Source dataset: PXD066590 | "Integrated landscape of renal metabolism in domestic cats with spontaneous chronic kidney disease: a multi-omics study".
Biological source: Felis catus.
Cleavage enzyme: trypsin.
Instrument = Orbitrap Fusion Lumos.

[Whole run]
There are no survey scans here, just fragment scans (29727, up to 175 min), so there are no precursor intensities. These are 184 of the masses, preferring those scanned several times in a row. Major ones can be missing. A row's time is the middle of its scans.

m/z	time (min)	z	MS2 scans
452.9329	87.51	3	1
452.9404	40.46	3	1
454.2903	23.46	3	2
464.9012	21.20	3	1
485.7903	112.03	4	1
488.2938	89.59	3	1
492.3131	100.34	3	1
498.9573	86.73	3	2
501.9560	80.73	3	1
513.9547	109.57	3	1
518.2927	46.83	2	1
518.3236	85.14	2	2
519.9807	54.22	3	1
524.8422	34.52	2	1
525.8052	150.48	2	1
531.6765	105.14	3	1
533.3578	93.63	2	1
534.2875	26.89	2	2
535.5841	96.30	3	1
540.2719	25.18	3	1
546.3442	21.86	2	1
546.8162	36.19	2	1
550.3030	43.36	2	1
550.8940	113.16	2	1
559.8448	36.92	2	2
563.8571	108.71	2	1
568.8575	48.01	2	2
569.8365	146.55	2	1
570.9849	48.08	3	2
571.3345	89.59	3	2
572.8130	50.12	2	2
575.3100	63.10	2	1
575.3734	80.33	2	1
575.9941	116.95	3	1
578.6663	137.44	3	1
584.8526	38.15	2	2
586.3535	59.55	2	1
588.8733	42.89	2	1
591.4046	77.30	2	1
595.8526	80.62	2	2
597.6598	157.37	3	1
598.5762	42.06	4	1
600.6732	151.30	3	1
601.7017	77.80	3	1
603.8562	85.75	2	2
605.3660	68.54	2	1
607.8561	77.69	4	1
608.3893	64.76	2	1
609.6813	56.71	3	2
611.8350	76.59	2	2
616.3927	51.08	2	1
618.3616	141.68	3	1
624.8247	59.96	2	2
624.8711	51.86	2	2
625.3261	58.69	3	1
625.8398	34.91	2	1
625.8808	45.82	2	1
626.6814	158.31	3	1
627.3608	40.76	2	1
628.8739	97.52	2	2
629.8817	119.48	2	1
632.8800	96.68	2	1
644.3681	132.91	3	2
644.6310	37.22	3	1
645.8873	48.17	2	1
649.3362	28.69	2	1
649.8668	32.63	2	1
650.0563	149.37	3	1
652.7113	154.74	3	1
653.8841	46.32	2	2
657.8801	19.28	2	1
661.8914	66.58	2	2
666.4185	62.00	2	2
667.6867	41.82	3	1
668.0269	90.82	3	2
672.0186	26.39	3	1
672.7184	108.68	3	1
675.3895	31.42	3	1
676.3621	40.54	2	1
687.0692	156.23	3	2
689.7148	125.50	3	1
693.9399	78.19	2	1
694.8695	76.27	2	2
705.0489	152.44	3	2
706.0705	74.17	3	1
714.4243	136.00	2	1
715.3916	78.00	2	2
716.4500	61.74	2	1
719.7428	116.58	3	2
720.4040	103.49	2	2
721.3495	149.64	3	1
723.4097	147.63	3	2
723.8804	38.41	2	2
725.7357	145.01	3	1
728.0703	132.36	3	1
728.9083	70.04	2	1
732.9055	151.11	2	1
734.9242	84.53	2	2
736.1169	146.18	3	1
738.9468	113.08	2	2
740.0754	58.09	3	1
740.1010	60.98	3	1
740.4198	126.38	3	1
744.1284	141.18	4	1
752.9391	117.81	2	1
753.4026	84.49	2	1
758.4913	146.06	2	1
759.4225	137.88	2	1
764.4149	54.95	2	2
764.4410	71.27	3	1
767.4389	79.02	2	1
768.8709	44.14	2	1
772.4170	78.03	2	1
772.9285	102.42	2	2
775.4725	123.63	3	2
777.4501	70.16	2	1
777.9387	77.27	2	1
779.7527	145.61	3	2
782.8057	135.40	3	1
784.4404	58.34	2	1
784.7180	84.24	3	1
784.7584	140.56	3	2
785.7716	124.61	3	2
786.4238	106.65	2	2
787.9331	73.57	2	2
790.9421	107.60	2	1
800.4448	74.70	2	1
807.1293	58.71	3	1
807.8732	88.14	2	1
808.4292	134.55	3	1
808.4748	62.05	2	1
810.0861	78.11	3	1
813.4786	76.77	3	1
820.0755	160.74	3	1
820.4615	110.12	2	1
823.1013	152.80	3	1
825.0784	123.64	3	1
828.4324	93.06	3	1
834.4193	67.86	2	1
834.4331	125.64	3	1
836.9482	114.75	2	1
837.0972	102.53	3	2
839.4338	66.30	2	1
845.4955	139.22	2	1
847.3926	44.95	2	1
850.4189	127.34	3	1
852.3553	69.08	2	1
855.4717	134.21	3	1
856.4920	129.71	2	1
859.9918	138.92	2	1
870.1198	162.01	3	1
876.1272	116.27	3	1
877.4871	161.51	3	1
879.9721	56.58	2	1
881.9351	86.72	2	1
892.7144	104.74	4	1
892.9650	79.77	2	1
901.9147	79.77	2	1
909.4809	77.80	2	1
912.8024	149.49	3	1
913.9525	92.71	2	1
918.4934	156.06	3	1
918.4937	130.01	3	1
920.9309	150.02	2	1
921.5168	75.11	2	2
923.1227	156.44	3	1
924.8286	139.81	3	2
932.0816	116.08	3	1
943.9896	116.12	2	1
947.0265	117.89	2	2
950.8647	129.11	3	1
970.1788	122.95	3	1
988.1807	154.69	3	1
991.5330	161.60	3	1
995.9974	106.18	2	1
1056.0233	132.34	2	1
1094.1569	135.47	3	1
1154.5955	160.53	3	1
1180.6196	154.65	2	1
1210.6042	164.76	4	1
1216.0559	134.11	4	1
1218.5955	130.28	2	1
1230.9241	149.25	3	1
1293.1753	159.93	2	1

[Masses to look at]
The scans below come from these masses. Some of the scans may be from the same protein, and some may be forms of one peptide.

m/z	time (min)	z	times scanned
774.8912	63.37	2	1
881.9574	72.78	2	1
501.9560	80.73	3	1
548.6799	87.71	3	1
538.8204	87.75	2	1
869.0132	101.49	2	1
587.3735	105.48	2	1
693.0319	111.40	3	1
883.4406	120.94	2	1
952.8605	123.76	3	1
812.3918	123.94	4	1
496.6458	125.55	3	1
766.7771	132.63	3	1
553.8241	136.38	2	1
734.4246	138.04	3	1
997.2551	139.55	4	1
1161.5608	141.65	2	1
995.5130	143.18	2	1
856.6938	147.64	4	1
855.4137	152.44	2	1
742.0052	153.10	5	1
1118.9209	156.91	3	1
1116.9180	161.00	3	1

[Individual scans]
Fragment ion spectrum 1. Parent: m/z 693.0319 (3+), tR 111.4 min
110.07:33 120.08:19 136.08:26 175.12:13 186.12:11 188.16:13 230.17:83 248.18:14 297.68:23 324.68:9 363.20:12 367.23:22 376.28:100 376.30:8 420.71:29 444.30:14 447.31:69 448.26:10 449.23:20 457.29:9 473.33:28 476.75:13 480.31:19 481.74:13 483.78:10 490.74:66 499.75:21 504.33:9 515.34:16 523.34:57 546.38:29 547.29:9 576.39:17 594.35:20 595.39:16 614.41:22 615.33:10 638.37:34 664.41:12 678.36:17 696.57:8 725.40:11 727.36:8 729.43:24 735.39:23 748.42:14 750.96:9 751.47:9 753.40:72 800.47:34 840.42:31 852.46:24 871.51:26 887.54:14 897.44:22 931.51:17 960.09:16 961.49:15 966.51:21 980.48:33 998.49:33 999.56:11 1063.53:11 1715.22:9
Leading candidate: (+229.16)-HINMDGTINVDDFK(+229.16), probability 0.99
Protein: U5 small nuclear ribonucleoprotein 200 kDa helicase (SNRNP200, A0ABI7YFE0)
Marked peaks:
110.07 33 imm H
120.08 19 imm F
136.08 26 n/a
175.12 13 n/a
186.12 11 n/a
188.16 13 n/a
230.17 83 intact tag
248.18 14 n/a
297.68 23 b3++
324.68 9 n/a
363.20 12 b4++
367.23 22 b1
376.28 100 y1
376.30 8 n/a
420.71 29 b5++
444.30 14 n/a
447.31 69 n/a
448.26 10 n/a
449.23 20 b6++
457.29 9 n/a
473.33 28 n/a
476.75 13 n/a
480.31 19 b2
481.74 13 n/a
483.78 10 n/a
490.74 66 b7-H2O++
499.75 21 b7++
504.33 9 n/a
515.34 16 n/a
523.34 57 y2
546.38 29 n/a
547.29 9 b8-H2O++
576.39 17 n/a
594.35 20 b3
595.39 16 n/a
614.41 22 n/a
615.33 10 n/a
638.37 34 y3
664.41 12 n/a
678.36 17 n/a
696.57 8 n/a
725.40 11 b4
727.36 8 n/a
729.43 24 n/a
735.39 23 y4-H2O
748.42 14 n/a
750.96 9 n/a
751.47 9 n/a
753.40 72 y4
800.47 34 n/a
840.42 31 b5
852.46 24 y5
871.51 26 n/a
887.54 14 n/a
897.44 22 b6
931.51 17 n/a
960.09 16 n/a
961.49 15 n/a
966.51 21 y6
980.48 33 b7-H2O
998.49 33 b7
999.56 11 n/a
1063.53 11 n/a
1715.22 9 n/a

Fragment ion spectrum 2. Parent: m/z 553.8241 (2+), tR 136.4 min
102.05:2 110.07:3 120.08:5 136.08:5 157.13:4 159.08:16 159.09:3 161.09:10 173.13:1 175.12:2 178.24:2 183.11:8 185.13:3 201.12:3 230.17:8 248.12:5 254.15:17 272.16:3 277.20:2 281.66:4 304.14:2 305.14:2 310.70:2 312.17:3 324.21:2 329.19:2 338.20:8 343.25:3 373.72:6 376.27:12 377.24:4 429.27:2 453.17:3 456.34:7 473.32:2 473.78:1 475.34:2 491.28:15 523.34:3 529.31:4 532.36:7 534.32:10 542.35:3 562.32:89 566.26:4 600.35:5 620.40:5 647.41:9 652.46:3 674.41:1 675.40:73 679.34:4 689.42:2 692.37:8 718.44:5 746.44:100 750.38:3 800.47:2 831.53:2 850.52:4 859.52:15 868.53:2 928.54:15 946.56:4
Leading candidate: (+229.16)-FNAIALSAA, probability 0.99
Protein: Ubiquitin carboxyl-terminal hydrolase (UCHL3, A0ABI7VZW3)
Marked peaks:
102.05 2 n/a
110.07 3 n/a
120.08 5 imm F
136.08 5 n/a
157.13 4 int AI-CO
159.08 16 int SA
159.09 3 n/a
161.09 10 y2
173.13 1 int LS-CO
175.12 2 n/a
178.24 2 n/a
183.11 8 int LS-H2O
185.13 3 int AI
201.12 3 int LS
230.17 8 intact tag
248.12 5 y3
254.15 17 int ALS-H2O
272.16 3 int ALS
277.20 2 n/a
281.66 4 n/a
304.14 2 n/a
305.14 2 n/a
310.70 2 n/a
312.17 3 n/a
324.21 2 n/a
329.19 2 n/a
338.20 8 n/a
343.25 3 n/a
373.72 6 n/a
376.27 12 n/a
377.24 4 b1
429.27 2 n/a
453.17 3 n/a
456.34 7 n/a
473.32 2 n/a
473.78 1 n/a
475.34 2 n/a
491.28 15 b2
523.34 3 n/a
529.31 4 n/a
532.36 7 n/a
534.32 10 a3
542.35 3 n/a
562.32 89 b3
566.26 4 n/a
600.35 5 n/a
620.40 5 n/a
647.41 9 a4
652.46 3 n/a
674.41 1 n/a
675.40 73 b4
679.34 4 n/a
689.42 2 n/a
692.37 8 n/a
718.44 5 a5
746.44 100 b5
750.38 3 n/a
800.47 2 n/a
831.53 2 a6
850.52 4 n/a
859.52 15 b6
868.53 2 n/a
928.54 15 b7-H2O
946.56 4 b7

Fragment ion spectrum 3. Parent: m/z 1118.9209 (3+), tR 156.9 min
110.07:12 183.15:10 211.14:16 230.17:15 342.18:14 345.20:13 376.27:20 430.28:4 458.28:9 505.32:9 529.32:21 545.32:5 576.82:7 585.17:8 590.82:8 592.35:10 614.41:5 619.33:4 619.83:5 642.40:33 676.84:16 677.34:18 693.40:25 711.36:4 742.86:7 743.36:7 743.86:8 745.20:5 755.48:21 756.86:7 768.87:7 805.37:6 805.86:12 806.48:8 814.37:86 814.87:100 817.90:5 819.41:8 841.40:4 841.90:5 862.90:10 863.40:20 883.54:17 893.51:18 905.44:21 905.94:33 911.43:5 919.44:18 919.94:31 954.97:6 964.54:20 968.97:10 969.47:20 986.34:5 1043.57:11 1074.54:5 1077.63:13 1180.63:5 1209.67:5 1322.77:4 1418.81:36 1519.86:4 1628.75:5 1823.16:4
Leading candidate: (+229.16)-DIAILQC(+57.02)HGDC(+57.02)DPLVPLMIASLTSEK(+229.16), probability 0.99
Protein: Acyl-protein thioesterase 1 (PCBP3, A0ABI7Y4P1)
Marked peaks:
110.07 12 imm H
183.15 10 int PL-CO
211.14 16 int PL
230.17 15 intact tag
342.18 14 int PLM
345.20 13 b1
376.27 20 y1
430.28 4 a2
458.28 9 b2
505.32 9 y2
529.32 21 b3
545.32 5 n/a
576.82 7 n/a
585.17 8 n/a
590.82 8 b8++
592.35 10 y3
614.41 5 a4
619.33 4 b9++
619.83 5 b9++ isotope
642.40 33 b4
676.84 16 b10++
677.34 18 b10++ isotope
693.40 25 y4
711.36 4 n/a
742.86 7 n/a
743.36 7 n/a
743.86 8 n/a
745.20 5 n/a
755.48 21 b5
756.86 7 b11++
768.87 7 n/a
805.37 6 b12-H2O++
805.86 12 b12-NH3++
806.48 8 y5
814.37 86 b12++
814.87 100 b12++ isotope
817.90 5 n/a
819.41 8 n/a
841.40 4 n/a
841.90 5 n/a
862.90 10 b13++
863.40 20 b13++ isotope
883.54 17 b6
893.51 18 y6
905.44 21 n/a
905.94 33 n/a
911.43 5 n/a
919.44 18 b14++
919.94 31 b14++ isotope
954.97 6 n/a
964.54 20 y7
968.97 10 b15++
969.47 20 b15++ isotope
986.34 5 n/a
1043.57 11 b7
1074.54 5 n/a
1077.63 13 y8
1180.63 5 b8
1209.67 5 n/a
1322.77 4 n/a
1418.81 36 y11
1519.86 4 n/a
1628.75 5 n/a
1823.16 4 n/a

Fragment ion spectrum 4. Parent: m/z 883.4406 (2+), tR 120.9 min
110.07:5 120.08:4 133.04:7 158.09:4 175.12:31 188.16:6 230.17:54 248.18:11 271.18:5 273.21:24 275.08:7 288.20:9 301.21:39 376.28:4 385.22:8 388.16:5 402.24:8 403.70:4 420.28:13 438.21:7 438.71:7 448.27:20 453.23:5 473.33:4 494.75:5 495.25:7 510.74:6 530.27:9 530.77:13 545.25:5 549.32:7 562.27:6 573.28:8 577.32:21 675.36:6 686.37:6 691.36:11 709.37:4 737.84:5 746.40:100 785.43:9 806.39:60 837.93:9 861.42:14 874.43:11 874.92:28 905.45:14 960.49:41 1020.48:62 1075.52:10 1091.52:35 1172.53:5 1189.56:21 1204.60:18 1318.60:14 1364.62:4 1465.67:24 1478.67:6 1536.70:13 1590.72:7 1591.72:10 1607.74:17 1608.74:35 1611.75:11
Leading candidate: (+229.16)-AFQ(+0.98)NDVDALC(+57.02)NLR, probability 0.99
Protein: Propionyl-CoA carboxylase beta chain, mitochondrial (PCCB, A0ABI7ZI80)
Marked peaks:
110.07 5 n/a
120.08 4 imm F
133.04 7 imm C(cam)
158.09 4 y1-NH3
175.12 31 y1
188.16 6 n/a
230.17 54 intact tag
248.18 11 n/a
271.18 5 y2-NH3
273.21 24 a1
275.08 7 int C(+57.02)N
288.20 9 y2
301.21 39 b1
376.28 4 n/a
385.22 8 y3-NH3
388.16 5 int LC(+57.02)N
402.24 8 y3
403.70 4 n/a
420.28 13 a2
438.21 7 n/a
438.71 7 n/a
448.27 20 b2
453.23 5 n/a
473.33 4 n/a
494.75 5 n/a
495.25 7 n/a
510.74 6 n/a
530.27 9 n/a
530.77 13 n/a
545.25 5 y4-NH3
549.32 7 a3
562.27 6 y4
573.28 8 n/a
577.32 21 b3
675.36 6 y5
686.37 6 n/a
691.36 11 b4
709.37 4 n/a
737.84 5 n/a
746.40 100 y6
785.43 9 n/a
806.39 60 b5
837.93 9 n/a
861.42 14 y7
874.43 11 precursor-H2O++
874.92 28 precursor-NH3++
905.45 14 b6
960.49 41 y8
1020.48 62 b7
1075.52 10 y9
1091.52 35 b8
1172.53 5 y10-NH3
1189.56 21 y10
1204.60 18 b9
1318.60 14 y11
1364.62 4 b10
1465.67 24 y12
1478.67 6 b11
1536.70 13 n/a
1590.72 7 n/a
1591.72 10 n/a
1607.74 17 n/a
1608.74 35 n/a
1611.75 11 n/a

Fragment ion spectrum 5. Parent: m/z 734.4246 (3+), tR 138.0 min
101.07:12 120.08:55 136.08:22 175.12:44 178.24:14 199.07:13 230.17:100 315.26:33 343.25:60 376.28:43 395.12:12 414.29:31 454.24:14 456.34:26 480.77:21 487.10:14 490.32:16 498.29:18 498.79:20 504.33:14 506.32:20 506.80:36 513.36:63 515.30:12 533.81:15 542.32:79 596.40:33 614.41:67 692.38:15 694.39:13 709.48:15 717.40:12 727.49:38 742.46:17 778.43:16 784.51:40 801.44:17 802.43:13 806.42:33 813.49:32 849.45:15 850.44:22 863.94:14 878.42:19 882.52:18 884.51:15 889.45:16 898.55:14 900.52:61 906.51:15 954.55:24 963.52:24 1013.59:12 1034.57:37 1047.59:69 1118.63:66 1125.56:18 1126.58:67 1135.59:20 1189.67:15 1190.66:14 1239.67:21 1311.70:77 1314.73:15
Leading candidate: (+229.16)-ALVTLGNNAAFSANQVIIR, probability 0.98
Protein: Armadillo repeat-containing domain-containing protein (LYPLA2, A0ABI7XXY3)
Marked peaks:
101.07 12 imm Q
120.08 55 imm F
136.08 22 n/a
175.12 44 y1
178.24 14 n/a
199.07 13 n/a
230.17 100 intact tag
315.26 33 n/a
343.25 60 n/a
376.28 43 n/a
395.12 12 n/a
414.29 31 b2
454.24 14 n/a
456.34 26 n/a
480.77 21 n/a
487.10 14 n/a
490.32 16 n/a
498.29 18 n/a
498.79 20 n/a
504.33 14 n/a
506.32 20 n/a
506.80 36 n/a
513.36 63 b3
515.30 12 y9-H2O++
533.81 15 n/a
542.32 79 n/a
596.40 33 b4-H2O
614.41 67 b4
692.38 15 n/a
694.39 13 n/a
709.48 15 b5-H2O
717.40 12 n/a
727.49 38 b5
742.46 17 y6
778.43 16 n/a
784.51 40 b6
801.44 17 n/a
802.43 13 n/a
806.42 33 n/a
813.49 32 y7
849.45 15 n/a
850.44 22 n/a
863.94 14 n/a
878.42 19 n/a
882.52 18 y8-H2O
884.51 15 n/a
889.45 16 n/a
898.55 14 b7
900.52 61 y8
906.51 15 n/a
954.55 24 n/a
963.52 24 n/a
1013.59 12 n/a
1034.57 37 n/a
1047.59 69 y9
1118.63 66 y10
1125.56 18 n/a
1126.58 67 n/a
1135.59 20 n/a
1189.67 15 y11
1190.66 14 n/a
1239.67 21 n/a
1311.70 77 n/a
1314.73 15 n/a

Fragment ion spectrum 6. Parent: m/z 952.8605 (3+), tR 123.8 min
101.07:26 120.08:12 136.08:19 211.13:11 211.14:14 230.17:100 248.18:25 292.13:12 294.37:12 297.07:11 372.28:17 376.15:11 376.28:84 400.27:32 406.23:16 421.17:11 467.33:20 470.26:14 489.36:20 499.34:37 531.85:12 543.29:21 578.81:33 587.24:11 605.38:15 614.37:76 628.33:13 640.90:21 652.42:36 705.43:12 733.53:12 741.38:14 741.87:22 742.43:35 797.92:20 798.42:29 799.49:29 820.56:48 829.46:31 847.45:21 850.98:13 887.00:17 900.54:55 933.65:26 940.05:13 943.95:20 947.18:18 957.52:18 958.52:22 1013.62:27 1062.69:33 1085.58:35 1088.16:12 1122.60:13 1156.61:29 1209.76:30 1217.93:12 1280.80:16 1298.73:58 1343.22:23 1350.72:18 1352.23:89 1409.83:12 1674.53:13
Leading candidate: (+229.16)-GIVDQSQQAYQEAFEISK(+229.16)K(+229.16), probability 0.99
Protein: 14-3-3 domain-containing protein (YWHAZ, A0ABI7YZZ8)
Marked peaks:
101.07 26 imm Q
120.08 12 imm F
136.08 19 imm Y
211.13 11 n/a
211.14 14 n/a
230.17 100 intact tag
248.18 25 n/a
292.13 12 int YQ
294.37 12 n/a
297.07 11 n/a
372.28 17 a2
376.15 11 n/a
376.28 84 y1
400.27 32 b2
406.23 16 n/a
421.17 11 int YQE
467.33 20 y4++
470.26 14 n/a
489.36 20 n/a
499.34 37 b3
531.85 12 y5++
543.29 21 n/a
578.81 33 n/a
587.24 11 n/a
605.38 15 y6++
614.37 76 b4
628.33 13 n/a
640.90 21 y7++
652.42 36 n/a
705.43 12 y8++
733.53 12 y2
741.38 14 n/a
741.87 22 n/a
742.43 35 b5
797.92 20 n/a
798.42 29 n/a
799.49 29 n/a
820.56 48 y3
829.46 31 b6
847.45 21 n/a
850.98 13 y10++
887.00 17 n/a
900.54 55 n/a
933.65 26 y4
940.05 13 n/a
943.95 20 n/a
947.18 18 precursor-NH3+++
957.52 18 b7
958.52 22 n/a
1013.62 27 n/a
1062.69 33 y5
1085.58 35 b8
1088.16 12 n/a
1122.60 13 n/a
1156.61 29 b9
1209.76 30 y6
1217.93 12 n/a
1280.80 16 y7
1298.73 58 n/a
1343.22 23 n/a
1350.72 18 n/a
1352.23 89 n/a
1409.83 12 y8
1674.53 13 n/a

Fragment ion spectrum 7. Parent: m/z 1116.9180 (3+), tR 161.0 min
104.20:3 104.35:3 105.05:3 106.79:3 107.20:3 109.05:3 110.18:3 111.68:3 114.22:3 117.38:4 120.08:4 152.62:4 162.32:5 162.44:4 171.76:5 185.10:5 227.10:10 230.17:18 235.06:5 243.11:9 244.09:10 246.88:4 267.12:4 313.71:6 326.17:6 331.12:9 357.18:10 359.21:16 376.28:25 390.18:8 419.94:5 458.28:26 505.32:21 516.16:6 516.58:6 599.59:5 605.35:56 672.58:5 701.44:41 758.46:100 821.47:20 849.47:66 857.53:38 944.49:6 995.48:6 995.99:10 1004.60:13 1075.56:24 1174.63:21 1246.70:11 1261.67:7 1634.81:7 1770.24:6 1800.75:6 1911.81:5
Leading candidate: (+229.16)-EVFPFPEVSQDELNEINQFVGPVEK(+229.16), probability 0.99
Protein: Acyl-CoA dehydrogenase family member 9 (ACAD9, A0ABI7WV79)
Marked peaks:
104.20 3 n/a
104.35 3 n/a
105.05 3 n/a
106.79 3 n/a
107.20 3 n/a
109.05 3 n/a
110.18 3 n/a
111.68 3 n/a
114.22 3 n/a
117.38 4 n/a
120.08 4 imm F
152.62 4 n/a
162.32 5 n/a
162.44 4 n/a
171.76 5 n/a
185.10 5 n/a
227.10 10 int PE
230.17 18 intact tag
235.06 5 n/a
243.11 9 int NQ
244.09 10 int QD
246.88 4 n/a
267.12 4 n/a
313.71 6 n/a
326.17 6 int PEV
331.12 9 int SQD
357.18 10 int ELN
359.21 16 b1
376.28 25 y1
390.18 8 int NQF
419.94 5 n/a
458.28 26 b2
505.32 21 y2
516.16 6 n/a
516.58 6 n/a
599.59 5 n/a
605.35 56 b3
672.58 5 n/a
701.44 41 y4
758.46 100 y5
821.47 20 a5
849.47 66 b5
857.53 38 y6
944.49 6 n/a
995.48 6 n/a
995.99 10 n/a
1004.60 13 y7
1075.56 24 b7
1174.63 21 b8
1246.70 11 y9
1261.67 7 b9
1634.81 7 n/a
1770.24 6 n/a
1800.75 6 n/a
1911.81 5 n/a

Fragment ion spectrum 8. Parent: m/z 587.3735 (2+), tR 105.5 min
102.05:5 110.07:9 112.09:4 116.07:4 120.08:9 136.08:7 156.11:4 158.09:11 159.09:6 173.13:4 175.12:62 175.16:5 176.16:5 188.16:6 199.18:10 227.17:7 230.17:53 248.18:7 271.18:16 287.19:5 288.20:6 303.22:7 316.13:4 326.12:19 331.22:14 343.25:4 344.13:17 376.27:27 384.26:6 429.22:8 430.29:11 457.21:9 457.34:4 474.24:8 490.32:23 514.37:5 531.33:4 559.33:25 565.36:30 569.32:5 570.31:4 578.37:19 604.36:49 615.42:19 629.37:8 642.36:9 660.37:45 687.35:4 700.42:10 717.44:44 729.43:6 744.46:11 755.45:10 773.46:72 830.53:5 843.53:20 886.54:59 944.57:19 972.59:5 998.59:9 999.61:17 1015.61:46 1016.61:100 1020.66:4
Leading candidate: (+229.16)-TVETLLLR, probability 0.99
Protein: Acyl-CoA dehydrogenase family member 9 (ACAD9, A0ABI7WV79)
Marked peaks:
102.05 5 imm E
110.07 9 n/a
112.09 4 imm R-NH3
116.07 4 n/a
120.08 9 n/a
136.08 7 n/a
156.11 4 n/a
158.09 11 y1-NH3
159.09 6 n/a
173.13 4 n/a
175.12 62 y1
175.16 5 n/a
176.16 5 n/a
188.16 6 n/a
199.18 10 int LL-CO
227.17 7 int LL
230.17 53 intact tag
248.18 7 n/a
271.18 16 y2-NH3
287.19 5 n/a
288.20 6 y2
303.22 7 a1
316.13 4 n/a
326.12 19 n/a
331.22 14 b1
343.25 4 n/a
344.13 17 n/a
376.27 27 n/a
384.26 6 y3-NH3
429.22 8 n/a
430.29 11 b2
457.21 9 n/a
457.34 4 n/a
474.24 8 n/a
490.32 23 n/a
514.37 5 y4
531.33 4 a3
559.33 25 b3
565.36 30 n/a
569.32 5 n/a
570.31 4 n/a
578.37 19 precursor-H2O++
604.36 49 n/a
615.42 19 y5
629.37 8 n/a
642.36 9 b4-H2O
660.37 45 b4
687.35 4 n/a
700.42 10 n/a
717.44 44 n/a
729.43 6 n/a
744.46 11 y6
755.45 10 b5-H2O
773.46 72 b5
830.53 5 n/a
843.53 20 y7
886.54 59 b6
944.57 19 n/a
972.59 5 n/a
998.59 9 n/a
999.61 17 n/a
1015.61 46 n/a
1016.61 100 n/a
1020.66 4 n/a

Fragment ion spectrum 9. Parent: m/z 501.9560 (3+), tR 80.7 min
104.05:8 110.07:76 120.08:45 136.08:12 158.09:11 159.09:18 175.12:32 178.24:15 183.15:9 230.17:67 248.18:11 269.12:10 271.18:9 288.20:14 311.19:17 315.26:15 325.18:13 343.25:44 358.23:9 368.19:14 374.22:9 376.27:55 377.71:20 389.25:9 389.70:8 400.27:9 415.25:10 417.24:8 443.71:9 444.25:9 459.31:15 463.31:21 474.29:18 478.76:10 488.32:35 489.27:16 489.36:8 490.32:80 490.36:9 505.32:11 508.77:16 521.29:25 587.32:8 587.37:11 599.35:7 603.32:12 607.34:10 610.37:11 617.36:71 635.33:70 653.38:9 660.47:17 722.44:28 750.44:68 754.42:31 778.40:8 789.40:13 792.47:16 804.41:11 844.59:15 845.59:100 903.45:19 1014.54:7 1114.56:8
Leading candidate: (+229.16)-IFPYHEVTIR, probability 0.99
Protein: Glycogen debranching enzyme (AGL, A0ABI7YP35)
Marked peaks:
104.05 8 n/a
110.07 76 imm H
120.08 45 imm F
136.08 12 imm Y
158.09 11 y1-NH3
159.09 18 n/a
175.12 32 y1
178.24 15 n/a
183.15 9 n/a
230.17 67 intact tag
248.18 11 n/a
269.12 10 n/a
271.18 9 y2-NH3
288.20 14 y2
311.19 17 n/a
315.26 15 a1
325.18 13 n/a
343.25 44 b1
358.23 9 n/a
368.19 14 n/a
374.22 9 n/a
376.27 55 n/a
377.71 20 y6++
389.25 9 y3
389.70 8 n/a
400.27 9 n/a
415.25 10 n/a
417.24 8 n/a
443.71 9 n/a
444.25 9 b5++
459.31 15 n/a
463.31 21 n/a
474.29 18 n/a
478.76 10 n/a
488.32 35 y4
489.27 16 n/a
489.36 8 n/a
490.32 80 b2
490.36 9 n/a
505.32 11 n/a
508.77 16 b6++
521.29 25 n/a
587.32 8 n/a
587.37 11 b3
599.35 7 y5-H2O
603.32 12 n/a
607.34 10 n/a
610.37 11 n/a
617.36 71 y5
635.33 70 n/a
653.38 9 n/a
660.47 17 n/a
722.44 28 a4
750.44 68 b4
754.42 31 y6
778.40 8 n/a
789.40 13 n/a
792.47 16 n/a
804.41 11 n/a
844.59 15 n/a
845.59 100 n/a
903.45 19 n/a
1014.54 7 y8
1114.56 8 n/a

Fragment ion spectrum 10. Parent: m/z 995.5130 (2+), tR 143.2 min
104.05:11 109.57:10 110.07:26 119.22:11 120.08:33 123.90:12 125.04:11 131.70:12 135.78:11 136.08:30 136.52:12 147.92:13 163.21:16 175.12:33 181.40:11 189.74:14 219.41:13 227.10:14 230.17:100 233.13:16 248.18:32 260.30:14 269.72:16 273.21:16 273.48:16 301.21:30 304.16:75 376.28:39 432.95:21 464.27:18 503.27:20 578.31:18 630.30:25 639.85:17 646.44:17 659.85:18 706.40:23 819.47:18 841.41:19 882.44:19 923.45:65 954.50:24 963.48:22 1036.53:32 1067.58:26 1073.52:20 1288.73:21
Leading candidate: (+229.16)-AYNMVDIIHSVVDER, probability 0.99
Protein: Propionyl-CoA carboxylase beta chain, mitochondrial (PCCB, A0ABI7ZI80)
Marked peaks:
104.05 11 imm M
109.57 10 n/a
110.07 26 imm H
119.22 11 n/a
120.08 33 n/a
123.90 12 n/a
125.04 11 n/a
131.70 12 n/a
135.78 11 n/a
136.08 30 imm Y
136.52 12 n/a
147.92 13 n/a
163.21 16 n/a
175.12 33 y1
181.40 11 n/a
189.74 14 n/a
219.41 13 n/a
227.10 14 n/a
230.17 100 intact tag
233.13 16 n/a
248.18 32 n/a
260.30 14 n/a
269.72 16 n/a
273.21 16 a1
273.48 16 n/a
301.21 30 b1
304.16 75 y2
376.28 39 n/a
432.95 21 n/a
464.27 18 b2
503.27 20 n/a
578.31 18 b3
630.30 25 n/a
639.85 17 n/a
646.44 17 n/a
659.85 18 n/a
706.40 23 n/a
819.47 18 n/a
841.41 19 y7
882.44 19 n/a
923.45 65 b6
954.50 24 y8
963.48 22 n/a
1036.53 32 b7
1067.58 26 y9
1073.52 20 n/a
1288.73 21 n/a

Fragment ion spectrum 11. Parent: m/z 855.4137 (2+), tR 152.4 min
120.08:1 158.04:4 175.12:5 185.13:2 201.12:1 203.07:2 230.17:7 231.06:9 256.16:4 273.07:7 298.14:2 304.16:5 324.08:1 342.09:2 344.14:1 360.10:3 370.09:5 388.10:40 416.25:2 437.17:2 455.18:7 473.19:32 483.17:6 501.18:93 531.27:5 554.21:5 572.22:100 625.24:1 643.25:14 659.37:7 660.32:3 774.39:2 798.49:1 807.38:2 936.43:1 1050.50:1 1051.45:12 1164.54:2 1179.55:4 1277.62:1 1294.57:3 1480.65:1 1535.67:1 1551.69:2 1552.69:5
Leading candidate: (+229.16)-WDEFEDILEER, probability 0.90
Protein: Dihydroxyacetone phosphate acyltransferase (GNPAT, A0ABI7XL19)
Marked peaks:
120.08 1 imm F
158.04 4 n/a
175.12 5 y1
185.13 2 n/a
201.12 1 n/a
203.07 2 n/a
230.17 7 intact tag
231.06 9 n/a
256.16 4 n/a
273.07 7 n/a
298.14 2 n/a
304.16 5 y2
324.08 1 n/a
342.09 2 n/a
344.14 1 n/a
360.10 3 n/a
370.09 5 n/a
388.10 40 n/a
416.25 2 b1
437.17 2 n/a
455.18 7 n/a
473.19 32 n/a
483.17 6 n/a
501.18 93 n/a
531.27 5 b2
554.21 5 n/a
572.22 100 n/a
625.24 1 n/a
643.25 14 n/a
659.37 7 y5
660.32 3 b3
774.39 2 y6
798.49 1 n/a
807.38 2 b4
936.43 1 b5
1050.50 1 y8
1051.45 12 b6
1164.54 2 b7
1179.55 4 y9
1277.62 1 b8
1294.57 3 y10
1480.65 1 n/a
1535.67 1 n/a
1551.69 2 n/a
1552.69 5 n/a

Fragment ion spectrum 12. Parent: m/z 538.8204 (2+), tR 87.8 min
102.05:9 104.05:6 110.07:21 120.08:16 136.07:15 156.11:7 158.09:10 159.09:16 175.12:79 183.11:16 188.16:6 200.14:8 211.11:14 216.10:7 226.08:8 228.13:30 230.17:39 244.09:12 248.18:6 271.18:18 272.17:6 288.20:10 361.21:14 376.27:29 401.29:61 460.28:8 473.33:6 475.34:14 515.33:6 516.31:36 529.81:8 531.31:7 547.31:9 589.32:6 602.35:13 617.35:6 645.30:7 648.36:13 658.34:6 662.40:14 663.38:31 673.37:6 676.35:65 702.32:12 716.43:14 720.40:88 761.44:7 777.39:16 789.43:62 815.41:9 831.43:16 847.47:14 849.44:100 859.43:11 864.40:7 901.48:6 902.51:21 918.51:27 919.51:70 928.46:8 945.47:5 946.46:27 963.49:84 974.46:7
Leading candidate: (+229.16)-MVSELLR, probability 0.99
Protein: Dihydroxyacetone phosphate acyltransferase (GNPAT, A0ABI7XL19)
Marked peaks:
102.05 9 imm E
104.05 6 imm M
110.07 21 n/a
120.08 16 n/a
136.07 15 n/a
156.11 7 n/a
158.09 10 y1-NH3
159.09 16 n/a
175.12 79 y1
183.11 16 n/a
188.16 6 n/a
200.14 8 n/a
211.11 14 n/a
216.10 7 n/a
226.08 8 n/a
228.13 30 n/a
230.17 39 intact tag
244.09 12 n/a
248.18 6 n/a
271.18 18 y2-NH3
272.17 6 n/a
288.20 10 y2
361.21 14 b1
376.27 29 n/a
401.29 61 y3
460.28 8 b2
473.33 6 n/a
475.34 14 n/a
515.33 6 n/a
516.31 36 n/a
529.81 8 precursor-H2O++
531.31 7 n/a
547.31 9 b3
589.32 6 n/a
602.35 13 n/a
617.35 6 y5
645.30 7 n/a
648.36 13 a4
658.34 6 b4-H2O
662.40 14 n/a
663.38 31 n/a
673.37 6 n/a
676.35 65 b4
702.32 12 n/a
716.43 14 y6
720.40 88 n/a
761.44 7 a5
777.39 16 n/a
789.43 62 b5
815.41 9 n/a
831.43 16 n/a
847.47 14 n/a
849.44 100 n/a
859.43 11 n/a
864.40 7 n/a
901.48 6 n/a
902.51 21 b6
918.51 27 n/a
919.51 70 n/a
928.46 8 n/a
945.47 5 n/a
946.46 27 n/a
963.49 84 n/a
974.46 7 n/a

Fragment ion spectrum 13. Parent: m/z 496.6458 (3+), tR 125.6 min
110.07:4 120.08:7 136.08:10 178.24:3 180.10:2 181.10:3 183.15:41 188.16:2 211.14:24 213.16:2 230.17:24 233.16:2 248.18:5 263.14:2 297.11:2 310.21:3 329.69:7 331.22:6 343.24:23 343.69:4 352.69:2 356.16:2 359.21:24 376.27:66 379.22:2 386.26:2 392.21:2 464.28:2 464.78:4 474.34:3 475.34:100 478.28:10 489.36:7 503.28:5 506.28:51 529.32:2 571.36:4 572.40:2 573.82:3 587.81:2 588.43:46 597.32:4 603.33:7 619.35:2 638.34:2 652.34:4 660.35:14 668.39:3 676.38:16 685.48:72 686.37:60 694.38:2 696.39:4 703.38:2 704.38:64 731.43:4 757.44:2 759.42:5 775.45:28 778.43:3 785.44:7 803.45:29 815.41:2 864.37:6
Leading candidate: (+229.16)-EFPTVPLVK(+229.16), probability 0.99
Protein: UTP--glucose-1-phosphate uridylyltransferase (UGP2, A0ABI7VS35)
Marked peaks:
110.07 4 n/a
120.08 7 imm F
136.08 10 n/a
178.24 3 n/a
180.10 2 n/a
181.10 3 n/a
183.15 41 int PL-CO
188.16 2 n/a
211.14 24 int PL
213.16 2 int LV
230.17 24 intact tag
233.16 2 n/a
248.18 5 n/a
263.14 2 n/a
297.11 2 n/a
310.21 3 int VPL
329.69 7 n/a
331.22 6 a1
343.24 23 y4++
343.69 4 n/a
352.69 2 n/a
356.16 2 n/a
359.21 24 b1
376.27 66 y1
379.22 2 n/a
386.26 2 n/a
392.21 2 n/a
464.28 2 n/a
464.78 4 n/a
474.34 3 n/a
475.34 100 y2
478.28 10 a2
489.36 7 n/a
503.28 5 n/a
506.28 51 b2
529.32 2 n/a
571.36 4 n/a
572.40 2 n/a
573.82 3 n/a
587.81 2 n/a
588.43 46 y3
597.32 4 n/a
603.33 7 b3
619.35 2 n/a
638.34 2 n/a
652.34 4 n/a
660.35 14 n/a
668.39 3 n/a
676.38 16 a4
685.48 72 y4
686.37 60 b4-H2O
694.38 2 n/a
696.39 4 n/a
703.38 2 n/a
704.38 64 b4
731.43 4 n/a
757.44 2 n/a
759.42 5 n/a
775.45 28 a5
778.43 3 n/a
785.44 7 b5-H2O
803.45 29 b5
815.41 2 n/a
864.37 6 n/a

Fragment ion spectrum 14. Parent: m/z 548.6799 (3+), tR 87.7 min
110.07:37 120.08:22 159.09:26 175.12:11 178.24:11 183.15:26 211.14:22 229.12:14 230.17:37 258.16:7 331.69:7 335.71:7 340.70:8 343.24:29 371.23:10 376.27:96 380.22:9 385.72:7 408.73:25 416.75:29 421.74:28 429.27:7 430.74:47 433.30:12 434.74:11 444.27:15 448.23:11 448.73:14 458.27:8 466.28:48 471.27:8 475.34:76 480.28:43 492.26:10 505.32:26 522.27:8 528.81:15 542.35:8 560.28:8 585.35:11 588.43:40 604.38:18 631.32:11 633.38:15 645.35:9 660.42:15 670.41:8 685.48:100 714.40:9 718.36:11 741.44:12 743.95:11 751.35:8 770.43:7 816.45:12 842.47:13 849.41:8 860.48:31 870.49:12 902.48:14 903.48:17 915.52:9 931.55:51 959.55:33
Compared with scan 13, the neutral mass is about 156.10 Da heavier. Shared peaks include scan 13's y1, y2, y3, y4 and y4++. Moved by the same mass: that scan's b4 to 860.48 (b5 here), b5 to 959.55 (b6 here).
Leading candidate: (+229.16)-REFPTVPLVK(+229.16), probability 0.99
Protein: UTP--glucose-1-phosphate uridylyltransferase (UGP2, A0ABI7VS35)
Marked peaks:
110.07 37 n/a
120.08 22 imm F
159.09 26 n/a
175.12 11 n/a
178.24 11 n/a
183.15 26 int PL-CO
211.14 22 int PL
229.12 14 n/a
230.17 37 intact tag
258.16 7 b2++
331.69 7 b3++
335.71 7 n/a
340.70 8 n/a
343.24 29 y4++
371.23 10 n/a
376.27 96 y1
380.22 9 b4++
385.72 7 n/a
408.73 25 n/a
416.75 29 n/a
421.74 28 b5-H2O++
429.27 7 n/a
430.74 47 b5++
433.30 12 n/a
434.74 11 n/a
444.27 15 n/a
448.23 11 n/a
448.73 14 n/a
458.27 8 n/a
466.28 48 n/a
471.27 8 b6-H2O++
475.34 76 y2
480.28 43 b6++
492.26 10 n/a
505.32 26 n/a
522.27 8 n/a
528.81 15 b7++
542.35 8 n/a
560.28 8 n/a
585.35 11 b8++
588.43 40 y3
604.38 18 n/a
631.32 11 n/a
633.38 15 n/a
645.35 9 b3-NH3
660.42 15 n/a
670.41 8 n/a
685.48 100 y4
714.40 9 n/a
718.36 11 n/a
741.44 12 n/a
743.95 11 n/a
751.35 8 n/a
770.43 7 n/a
816.45 12 n/a
842.47 13 b5-H2O
849.41 8 n/a
860.48 31 b5
870.49 12 n/a
902.48 14 n/a
903.48 17 n/a
915.52 9 n/a
931.55 51 a6
959.55 33 b6

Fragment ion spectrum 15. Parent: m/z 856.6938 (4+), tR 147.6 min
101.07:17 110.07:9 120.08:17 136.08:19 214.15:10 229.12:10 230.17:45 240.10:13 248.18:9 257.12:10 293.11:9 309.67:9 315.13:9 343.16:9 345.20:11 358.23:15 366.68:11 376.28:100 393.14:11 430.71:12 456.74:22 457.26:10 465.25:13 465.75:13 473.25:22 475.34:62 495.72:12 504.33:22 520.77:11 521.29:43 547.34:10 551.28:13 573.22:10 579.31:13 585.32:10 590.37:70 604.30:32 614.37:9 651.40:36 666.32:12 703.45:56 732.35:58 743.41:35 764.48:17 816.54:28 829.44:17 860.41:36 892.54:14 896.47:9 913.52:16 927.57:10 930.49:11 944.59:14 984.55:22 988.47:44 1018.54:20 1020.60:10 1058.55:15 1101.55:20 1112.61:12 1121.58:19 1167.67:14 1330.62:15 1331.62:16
Leading candidate: (+229.16)-QYPPNTQVEVQNDGAESAVFQQLFQK(+229.16), probability 0.90
Protein: Villin-1 (VIL1, A0ABI7YPH3)
Marked peaks:
101.07 17 imm Q
110.07 9 n/a
120.08 17 imm F
136.08 19 imm Y
214.15 10 n/a
229.12 10 n/a
230.17 45 intact tag
240.10 13 n/a
248.18 9 n/a
257.12 10 n/a
293.11 9 n/a
309.67 9 n/a
315.13 9 n/a
343.16 9 n/a
345.20 11 n/a
358.23 15 b1
366.68 11 n/a
376.28 100 y1
393.14 11 n/a
430.71 12 n/a
456.74 22 n/a
457.26 10 n/a
465.25 13 n/a
465.75 13 n/a
473.25 22 n/a
475.34 62 n/a
495.72 12 n/a
504.33 22 y2
520.77 11 n/a
521.29 43 b2
547.34 10 n/a
551.28 13 n/a
573.22 10 n/a
579.31 13 n/a
585.32 10 n/a
590.37 70 n/a
604.30 32 n/a
614.37 9 n/a
651.40 36 y3
666.32 12 n/a
703.45 56 n/a
732.35 58 n/a
743.41 35 n/a
764.48 17 y4
816.54 28 n/a
829.44 17 b5
860.41 36 n/a
892.54 14 y5
896.47 9 n/a
913.52 16 n/a
927.57 10 n/a
930.49 11 b6
944.59 14 n/a
984.55 22 n/a
988.47 44 n/a
1018.54 20 n/a
1020.60 10 y6
1058.55 15 b7
1101.55 20 n/a
1112.61 12 n/a
1121.58 19 n/a
1167.67 14 y7
1330.62 15 n/a
1331.62 16 n/a

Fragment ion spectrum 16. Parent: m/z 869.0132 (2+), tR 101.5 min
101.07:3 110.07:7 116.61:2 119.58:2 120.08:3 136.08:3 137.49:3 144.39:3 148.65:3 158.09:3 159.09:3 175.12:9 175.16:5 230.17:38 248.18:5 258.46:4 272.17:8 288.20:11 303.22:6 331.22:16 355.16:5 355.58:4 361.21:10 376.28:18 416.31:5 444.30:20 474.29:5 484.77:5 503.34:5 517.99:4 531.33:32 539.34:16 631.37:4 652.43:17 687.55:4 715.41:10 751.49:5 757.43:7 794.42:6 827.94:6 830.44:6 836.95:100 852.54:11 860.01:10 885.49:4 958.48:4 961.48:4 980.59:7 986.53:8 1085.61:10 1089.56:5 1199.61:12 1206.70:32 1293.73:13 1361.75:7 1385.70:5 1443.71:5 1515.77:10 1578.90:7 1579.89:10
Leading candidate: (+229.16)-TLSPEQTVLYK(+229.16), probability 0.99
Protein: von Willebrand factor A domain containing 5A (VWA5A, A0ABI7Z450)
Marked peaks:
101.07 3 imm Q
110.07 7 n/a
116.61 2 n/a
119.58 2 n/a
120.08 3 n/a
136.08 3 imm Y
137.49 3 n/a
144.39 3 n/a
148.65 3 n/a
158.09 3 n/a
159.09 3 n/a
175.12 9 n/a
175.16 5 n/a
230.17 38 intact tag
248.18 5 n/a
258.46 4 n/a
272.17 8 n/a
288.20 11 n/a
303.22 6 a1
331.22 16 b1
355.16 5 int PEQ
355.58 4 n/a
361.21 10 n/a
376.28 18 y1
416.31 5 a2
444.30 20 b2
474.29 5 n/a
484.77 5 n/a
503.34 5 a3
517.99 4 n/a
531.33 32 b3
539.34 16 y2
631.37 4 n/a
652.43 17 y3
687.55 4 n/a
715.41 10 n/a
751.49 5 y4
757.43 7 b5
794.42 6 n/a
827.94 6 n/a
830.44 6 n/a
836.95 100 n/a
852.54 11 y5
860.01 10 precursor-H2O++
885.49 4 b6
958.48 4 n/a
961.48 4 n/a
980.59 7 y6
986.53 8 b7
1085.61 10 b8
1089.56 5 n/a
1199.61 12 n/a
1206.70 32 y8
1293.73 13 y9
1361.75 7 b10
1385.70 5 n/a
1443.71 5 n/a
1515.77 10 n/a
1578.90 7 n/a
1579.89 10 n/a

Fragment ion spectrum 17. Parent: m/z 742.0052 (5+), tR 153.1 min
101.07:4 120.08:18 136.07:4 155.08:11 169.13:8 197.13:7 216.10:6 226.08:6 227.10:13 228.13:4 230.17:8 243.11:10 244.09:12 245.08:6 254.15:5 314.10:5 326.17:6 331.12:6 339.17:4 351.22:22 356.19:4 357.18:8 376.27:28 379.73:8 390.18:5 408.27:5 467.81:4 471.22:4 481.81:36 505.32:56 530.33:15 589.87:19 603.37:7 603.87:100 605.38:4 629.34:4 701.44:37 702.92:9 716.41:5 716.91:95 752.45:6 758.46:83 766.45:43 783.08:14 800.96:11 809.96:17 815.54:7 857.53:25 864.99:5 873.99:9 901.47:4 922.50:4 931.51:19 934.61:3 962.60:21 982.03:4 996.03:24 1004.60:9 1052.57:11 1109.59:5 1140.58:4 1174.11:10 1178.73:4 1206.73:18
Compared with scan 7, this peptide measures about 357.26 Da heavier. Shared peaks include scan 7's y1, y2, y4, y5, y6 and y7. Moved by the same mass: scan 7's b2 to 815.54 (b3 here), b3 to 962.60 (b4 here), b5 to 1206.73 (b6 here).
Leading candidate: (+229.16)-K(+229.16)EVFPFPEVSQDELNEINQFVGPVEK(+229.16), probability 0.99
Protein: Acyl-CoA dehydrogenase family member 9 (ACAD9, A0ABI7WV79)
Marked peaks:
101.07 4 imm Q
120.08 18 imm F
136.07 4 n/a
155.08 11 int GP
169.13 8 int PV-CO
197.13 7 int PV
216.10 6 int SQ
226.08 6 n/a
227.10 13 int PE
228.13 4 int LN
230.17 8 intact tag
243.11 10 int NQ
244.09 12 int QD
245.08 6 int DE
254.15 5 int VGP
314.10 5 n/a
326.17 6 int PEV
331.12 6 int SQD
339.17 4 int ELN-H2O
351.22 22 y4++
356.19 4 int INQ
357.18 8 int ELN
376.27 28 y1
379.73 8 y5++
390.18 5 int NQF
408.27 5 b3++
467.81 4 n/a
471.22 4 int PFPE
481.81 36 b4++
505.32 56 y2
530.33 15 b5++
589.87 19 n/a
603.37 7 n/a
603.87 100 b6++
605.38 4 n/a
629.34 4 n/a
701.44 37 y4
702.92 9 n/a
716.41 5 n/a
716.91 95 b8++
752.45 6 n/a
758.46 83 y5
766.45 43 b9++
783.08 14 n/a
800.96 11 b10-H2O++
809.96 17 b10++
815.54 7 b3
857.53 25 y6
864.99 5 b11-H2O++
873.99 9 b11++
901.47 4 n/a
922.50 4 b12-H2O++
931.51 19 b12++
934.61 3 a4
962.60 21 b4
982.03 4 n/a
996.03 24 b13++
1004.60 9 y7
1052.57 11 b14++
1109.59 5 b15++
1140.58 4 n/a
1174.11 10 b16++
1178.73 4 a6
1206.73 18 b6

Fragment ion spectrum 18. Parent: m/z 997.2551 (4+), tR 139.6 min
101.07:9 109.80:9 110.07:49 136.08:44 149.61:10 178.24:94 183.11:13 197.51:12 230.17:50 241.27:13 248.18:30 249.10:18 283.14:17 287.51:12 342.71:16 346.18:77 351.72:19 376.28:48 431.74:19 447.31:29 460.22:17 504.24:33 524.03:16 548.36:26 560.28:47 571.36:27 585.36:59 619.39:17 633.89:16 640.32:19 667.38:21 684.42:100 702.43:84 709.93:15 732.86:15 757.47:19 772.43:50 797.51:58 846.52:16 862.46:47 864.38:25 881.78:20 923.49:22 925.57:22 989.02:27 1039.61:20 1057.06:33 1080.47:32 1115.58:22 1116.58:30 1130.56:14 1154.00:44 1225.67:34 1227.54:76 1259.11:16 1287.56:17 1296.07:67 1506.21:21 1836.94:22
Leading candidate: (+229.16)-ILDSVEDNYIVLNK(+229.16)DDNEEC(+57.02)GDIC(+57.02)PGTAK(+229.16) selected as M+2, probability 0.85
Protein: Tyrosine-protein kinase receptor (INSR, A0ABI7YJR5)
Marked peaks:
101.07 9 n/a
109.80 9 n/a
110.07 49 n/a
136.08 44 imm Y
149.61 10 n/a
178.24 94 n/a
183.11 13 n/a
197.51 12 n/a
230.17 50 intact tag
241.27 13 n/a
248.18 30 n/a
249.10 18 n/a
283.14 17 n/a
287.51 12 n/a
342.71 16 y5-H2O++
346.18 77 n/a
351.72 19 y5++
376.28 48 y1
431.74 19 y6++
447.31 29 y2
460.22 17 n/a
504.24 33 n/a
524.03 16 n/a
548.36 26 y3
560.28 47 n/a
571.36 27 b3
585.36 59 n/a
619.39 17 n/a
633.89 16 n/a
640.32 19 n/a
667.38 21 n/a
684.42 100 y5-H2O
702.43 84 y5
709.93 15 n/a
732.86 15 n/a
757.47 19 b5
772.43 50 n/a
797.51 58 n/a
846.52 16 n/a
862.46 47 y6
864.38 25 n/a
881.78 20 n/a
923.49 22 n/a
925.57 22 n/a
989.02 27 n/a
1039.61 20 n/a
1057.06 33 n/a
1080.47 32 n/a
1115.58 22 b8
1116.58 30 b8 isotope
1130.56 14 y9-NH3
1154.00 44 n/a
1225.67 34 n/a
1227.54 76 n/a
1259.11 16 n/a
1287.56 17 n/a
1296.07 67 n/a
1506.21 21 n/a
1836.94 22 n/a

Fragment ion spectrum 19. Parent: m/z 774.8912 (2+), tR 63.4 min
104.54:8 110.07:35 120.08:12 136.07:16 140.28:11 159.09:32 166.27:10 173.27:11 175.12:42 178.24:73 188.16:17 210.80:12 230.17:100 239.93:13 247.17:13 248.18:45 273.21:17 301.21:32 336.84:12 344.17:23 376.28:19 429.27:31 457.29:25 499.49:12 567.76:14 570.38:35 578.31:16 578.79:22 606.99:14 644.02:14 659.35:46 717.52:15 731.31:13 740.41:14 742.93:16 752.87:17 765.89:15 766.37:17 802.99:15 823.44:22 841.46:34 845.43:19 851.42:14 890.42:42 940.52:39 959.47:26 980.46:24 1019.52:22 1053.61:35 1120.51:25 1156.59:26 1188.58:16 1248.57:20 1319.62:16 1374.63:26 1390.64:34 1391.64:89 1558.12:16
Leading candidate: (+229.16)-AQTEWNAGTWR, probability 0.99
Protein: Secretory carrier-associated membrane protein (SCAMP4, A0ABI8AS23)
Marked peaks:
104.54 8 n/a
110.07 35 n/a
120.08 12 n/a
136.07 16 n/a
140.28 11 n/a
159.09 32 imm W
166.27 10 n/a
173.27 11 n/a
175.12 42 y1
178.24 73 n/a
188.16 17 n/a
210.80 12 n/a
230.17 100 intact tag
239.93 13 n/a
247.17 13 n/a
248.18 45 n/a
273.21 17 a1
301.21 32 b1
336.84 12 n/a
344.17 23 y2-NH3
376.28 19 n/a
429.27 31 b2
457.29 25 n/a
499.49 12 n/a
567.76 14 n/a
570.38 35 n/a
578.31 16 n/a
578.79 22 n/a
606.99 14 n/a
644.02 14 n/a
659.35 46 b4
717.52 15 n/a
731.31 13 n/a
740.41 14 n/a
742.93 16 n/a
752.87 17 n/a
765.89 15 precursor-H2O++
766.37 17 precursor-NH3++
802.99 15 n/a
823.44 22 n/a
841.46 34 n/a
845.43 19 b5
851.42 14 n/a
890.42 42 y7
940.52 39 n/a
959.47 26 b6
980.46 24 n/a
1019.52 22 n/a
1053.61 35 n/a
1120.51 25 y9
1156.59 26 n/a
1188.58 16 b9
1248.57 20 y10
1319.62 16 n/a
1374.63 26 n/a
1390.64 34 n/a
1391.64 89 n/a
1558.12 16 n/a

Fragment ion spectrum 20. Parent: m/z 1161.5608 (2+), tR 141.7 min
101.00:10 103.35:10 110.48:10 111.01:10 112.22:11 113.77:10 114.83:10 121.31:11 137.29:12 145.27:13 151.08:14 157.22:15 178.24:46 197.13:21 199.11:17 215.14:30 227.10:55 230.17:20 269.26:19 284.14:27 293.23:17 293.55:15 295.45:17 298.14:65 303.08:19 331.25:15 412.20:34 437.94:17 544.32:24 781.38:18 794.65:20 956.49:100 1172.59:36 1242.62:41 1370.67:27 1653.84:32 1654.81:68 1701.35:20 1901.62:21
Leading candidate: no reliable match

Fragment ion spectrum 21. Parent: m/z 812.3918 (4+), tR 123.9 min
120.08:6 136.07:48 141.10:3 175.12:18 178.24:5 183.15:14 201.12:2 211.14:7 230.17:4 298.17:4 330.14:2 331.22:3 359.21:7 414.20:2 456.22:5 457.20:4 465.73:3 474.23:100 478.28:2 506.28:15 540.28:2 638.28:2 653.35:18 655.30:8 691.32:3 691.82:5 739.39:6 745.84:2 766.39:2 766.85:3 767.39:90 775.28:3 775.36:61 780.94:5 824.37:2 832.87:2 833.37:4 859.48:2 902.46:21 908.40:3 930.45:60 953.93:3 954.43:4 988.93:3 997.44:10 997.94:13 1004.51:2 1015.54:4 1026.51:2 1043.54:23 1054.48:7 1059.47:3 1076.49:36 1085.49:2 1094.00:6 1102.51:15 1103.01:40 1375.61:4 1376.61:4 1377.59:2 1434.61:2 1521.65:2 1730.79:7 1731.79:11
Leading candidate: (+229.16)-EFFNYLPLSNQDPAPIREC(+57.02)HDPSDR, probability 0.99
Protein: Propionyl-CoA carboxylase beta chain, mitochondrial (PCCB, A0ABI7ZI80)
Marked peaks:
120.08 6 imm F
136.07 48 imm Y
141.10 3 n/a
175.12 18 y1
178.24 5 n/a
183.15 14 int LP-CO
201.12 2 int LS
211.14 7 int LP
230.17 4 intact tag
298.17 4 int PLS
330.14 2 int SNQ
331.22 3 a1
359.21 7 b1
414.20 2 n/a
456.22 5 y4-H2O
457.20 4 y4-NH3
465.73 3 n/a
474.23 100 y4
478.28 2 a2
506.28 15 b2
540.28 2 int PLSNQ
638.28 2 n/a
653.35 18 b3
655.30 8 int PLSNQD
691.32 3 y11++
691.82 5 y11++ isotope
739.39 6 a4
745.84 2 n/a
766.39 2 n/a
766.85 3 y13-NH3++
767.39 90 b4
775.28 3 n/a
775.36 61 y13++
780.94 5 n/a
824.37 2 n/a
832.87 2 y14++
833.37 4 y14++ isotope
859.48 2 n/a
902.46 21 a5
908.40 3 n/a
930.45 60 b5
953.93 3 y16++
954.43 4 y16++ isotope
988.93 3 y17-NH3++
997.44 10 y17++
997.94 13 y17++ isotope
1004.51 2 n/a
1015.54 4 a6
1026.51 2 b6-NH3
1043.54 23 b6
1054.48 7 n/a
1059.47 3 n/a
1076.49 36 n/a
1085.49 2 n/a
1094.00 6 y19-NH3++
1102.51 15 y19++
1103.01 40 y19++ isotope
1375.61 4 n/a
1376.61 4 n/a
1377.59 2 n/a
1434.61 2 n/a
1521.65 2 n/a
1730.79 7 n/a
1731.79 11 n/a

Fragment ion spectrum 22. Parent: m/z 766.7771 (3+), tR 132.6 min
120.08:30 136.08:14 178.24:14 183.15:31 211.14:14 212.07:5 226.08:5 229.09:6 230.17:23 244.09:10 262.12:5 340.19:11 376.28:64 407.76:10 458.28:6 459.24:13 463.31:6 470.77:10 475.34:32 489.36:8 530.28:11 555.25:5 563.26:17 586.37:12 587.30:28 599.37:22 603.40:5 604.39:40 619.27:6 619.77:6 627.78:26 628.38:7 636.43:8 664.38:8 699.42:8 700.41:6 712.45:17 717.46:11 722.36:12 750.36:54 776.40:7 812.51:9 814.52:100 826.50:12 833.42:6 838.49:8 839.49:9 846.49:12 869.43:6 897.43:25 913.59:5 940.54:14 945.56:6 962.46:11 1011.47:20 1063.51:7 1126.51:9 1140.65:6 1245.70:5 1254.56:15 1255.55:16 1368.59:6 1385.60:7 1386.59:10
Leading candidate: (+229.16)-ALNALNNLSVNVENQVK(+229.16), probability 0.99
Protein: Armadillo repeat-containing domain-containing protein (LYPLA2, A0ABI7XXY3)
Marked peaks:
120.08 30 n/a
136.08 14 n/a
178.24 14 n/a
183.15 31 n/a
211.14 14 n/a
212.07 5 n/a
226.08 5 n/a
229.09 6 n/a
230.17 23 intact tag
244.09 10 n/a
262.12 5 n/a
340.19 11 n/a
376.28 64 y1
407.76 10 n/a
458.28 6 n/a
459.24 13 n/a
463.31 6 n/a
470.77 10 n/a
475.34 32 y2
489.36 8 n/a
530.28 11 n/a
555.25 5 n/a
563.26 17 n/a
586.37 12 y3-NH3
587.30 28 n/a
599.37 22 b4
603.40 5 y3
604.39 40 n/a
619.27 6 n/a
619.77 6 n/a
627.78 26 n/a
628.38 7 n/a
636.43 8 n/a
664.38 8 n/a
699.42 8 n/a
700.41 6 y4-NH3
712.45 17 b5
717.46 11 n/a
722.36 12 n/a
750.36 54 n/a
776.40 7 n/a
812.51 9 n/a
814.52 100 n/a
826.50 12 b6
833.42 6 n/a
838.49 8 n/a
839.49 9 n/a
846.49 12 y5
869.43 6 n/a
897.43 25 n/a
913.59 5 n/a
940.54 14 b7
945.56 6 y6
962.46 11 n/a
1011.47 20 n/a
1063.51 7 n/a
1126.51 9 n/a
1140.65 6 b9
1245.70 5 y9
1254.56 15 n/a
1255.55 16 n/a
1368.59 6 n/a
1385.60 7 n/a
1386.59 10 n/a

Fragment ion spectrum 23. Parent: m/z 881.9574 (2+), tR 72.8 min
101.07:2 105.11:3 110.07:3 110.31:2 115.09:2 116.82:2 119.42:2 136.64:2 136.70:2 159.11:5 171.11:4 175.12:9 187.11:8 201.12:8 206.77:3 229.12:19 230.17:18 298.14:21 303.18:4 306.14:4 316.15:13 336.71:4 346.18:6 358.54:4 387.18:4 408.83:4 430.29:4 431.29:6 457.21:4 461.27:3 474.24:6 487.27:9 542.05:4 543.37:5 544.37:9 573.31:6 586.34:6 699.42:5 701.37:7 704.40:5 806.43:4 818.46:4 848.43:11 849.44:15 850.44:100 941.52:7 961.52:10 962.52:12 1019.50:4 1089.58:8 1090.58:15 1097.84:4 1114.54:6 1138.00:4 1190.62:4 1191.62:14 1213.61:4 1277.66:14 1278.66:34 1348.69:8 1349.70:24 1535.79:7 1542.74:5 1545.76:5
Leading candidate: VESVASTQLFQVQGNR, probability 0.99
Protein: Villin-1 (VIL1, A0ABI7YPH3)
Marked peaks:
101.07 2 imm Q
105.11 3 n/a
110.07 3 n/a
110.31 2 n/a
115.09 2 n/a
116.82 2 n/a
119.42 2 n/a
136.64 2 n/a
136.70 2 n/a
159.11 5 n/a
171.11 4 n/a
175.12 9 y1
187.11 8 n/a
201.12 8 a2
206.77 3 n/a
229.12 19 b2
230.17 18 n/a
298.14 21 b3-H2O
303.18 4 n/a
306.14 4 n/a
316.15 13 b3
336.71 4 n/a
346.18 6 y3
358.54 4 n/a
387.18 4 int ESVA
408.83 4 n/a
430.29 4 n/a
431.29 6 n/a
457.21 4 y4-NH3
461.27 3 n/a
474.24 6 y4
487.27 9 n/a
542.05 4 n/a
543.37 5 n/a
544.37 9 n/a
573.31 6 y5
586.34 6 n/a
699.42 5 n/a
701.37 7 y6
704.40 5 n/a
806.43 4 n/a
818.46 4 n/a
848.43 11 y7
849.44 15 n/a
850.44 100 n/a
941.52 7 n/a
961.52 10 y8
962.52 12 y8 isotope
1019.50 4 n/a
1089.58 8 y9
1090.58 15 n/a
1097.84 4 n/a
1114.54 6 n/a
1138.00 4 n/a
1190.62 4 n/a
1191.62 14 n/a
1213.61 4 n/a
1277.66 14 y11
1278.66 34 n/a
1348.69 8 y12
1349.70 24 n/a
1535.79 7 n/a
1542.74 5 n/a
1545.76 5 n/a

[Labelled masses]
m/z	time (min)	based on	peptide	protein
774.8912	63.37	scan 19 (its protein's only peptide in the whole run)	(+229.16)-AQTEWNAGTWR	SCAMP4 (rests on one peptide)
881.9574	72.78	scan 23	VESVASTQLFQVQGNR	VIL1
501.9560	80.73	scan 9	(+229.16)-IFPYHEVTIR	AGL
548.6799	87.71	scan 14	(+229.16)-REFPTVPLVK(+229.16)	UGP2
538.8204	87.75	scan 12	(+229.16)-MVSELLR	GNPAT
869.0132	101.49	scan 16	(+229.16)-TLSPEQTVLYK(+229.16)	VWA5A
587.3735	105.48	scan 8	(+229.16)-TVETLLLR	ACAD9
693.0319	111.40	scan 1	(+229.16)-HINMDGTINVDDFK(+229.16)	SNRNP200
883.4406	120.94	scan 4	(+229.16)-AFQ(+0.98)NDVDALC(+57.02)NLR	PCCB
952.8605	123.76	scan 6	(+229.16)-GIVDQSQQAYQEAFEISK(+229.16)K(+229.16)	YWHAZ
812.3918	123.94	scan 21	(+229.16)-EFFNYLPLSNQDPAPIREC(+57.02)HDPSDR	PCCB
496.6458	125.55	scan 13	(+229.16)-EFPTVPLVK(+229.16)	UGP2
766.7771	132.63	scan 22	(+229.16)-ALNALNNLSVNVENQVK(+229.16)	LYPLA2
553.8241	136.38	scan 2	(+229.16)-FNAIALSAA	UCHL3
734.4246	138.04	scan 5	(+229.16)-ALVTLGNNAAFSANQVIIR	LYPLA2
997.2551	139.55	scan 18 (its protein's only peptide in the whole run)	(+229.16)-ILDSVEDNYIVLNK(+229.16)DDNEEC(+57.02)GDIC(+57.02)PGTAK(+229.16) selected as M+2	INSR (rests on one peptide)
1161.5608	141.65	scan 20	no label	-
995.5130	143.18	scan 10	(+229.16)-AYNMVDIIHSVVDER	PCCB
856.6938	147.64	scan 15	(+229.16)-QYPPNTQVEVQNDGAESAVFQQLFQK(+229.16)	VIL1
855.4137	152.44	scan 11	(+229.16)-WDEFEDILEER	GNPAT
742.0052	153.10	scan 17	(+229.16)-K(+229.16)EVFPFPEVSQDELNEINQFVGPVEK(+229.16)	ACAD9
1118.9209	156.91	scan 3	(+229.16)-DIAILQC(+57.02)HGDC(+57.02)DPLVPLMIASLTSEK(+229.16)	PCBP3
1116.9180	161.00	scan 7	(+229.16)-EVFPFPEVSQDELNEINQFVGPVEK(+229.16)	ACAD9

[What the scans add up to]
- Scans 4, 10 and 21: 3 peptides of Propionyl-CoA carboxylase beta chain, mitochondrial (PCCB, A0ABI7ZI80). These scans cover residues 260-297 and 313-327 of its 539 residues.
- Scans 5 and 22: 2 peptides of Armadillo repeat-containing domain-containing protein (LYPLA2, A0ABI7XXY3). These scans cover residues 82-100 and 123-139 of its 350 residues.
- Scans 7, 8 and 17: 3 peptides of Acyl-CoA dehydrogenase family member 9 (ACAD9, A0ABI7WV79). These scans cover residues 51-76 and 511-518 of its 621 residues.
- Scans 11 and 12: 2 peptides of Dihydroxyacetone phosphate acyltransferase (GNPAT, A0ABI7XL19). These scans cover residues 32-42 and 196-202 of its 680 residues.
- Scans 13 and 14: 2 peptides of UTP--glucose-1-phosphate uridylyltransferase (UGP2, A0ABI7VS35). These scans cover residues 422-431 of its 508 residues.
- Scans 15 and 23: 2 peptides of Villin-1 (VIL1, A0ABI7YPH3). These scans cover residues 323-348 and 509-524 of its 827 residues.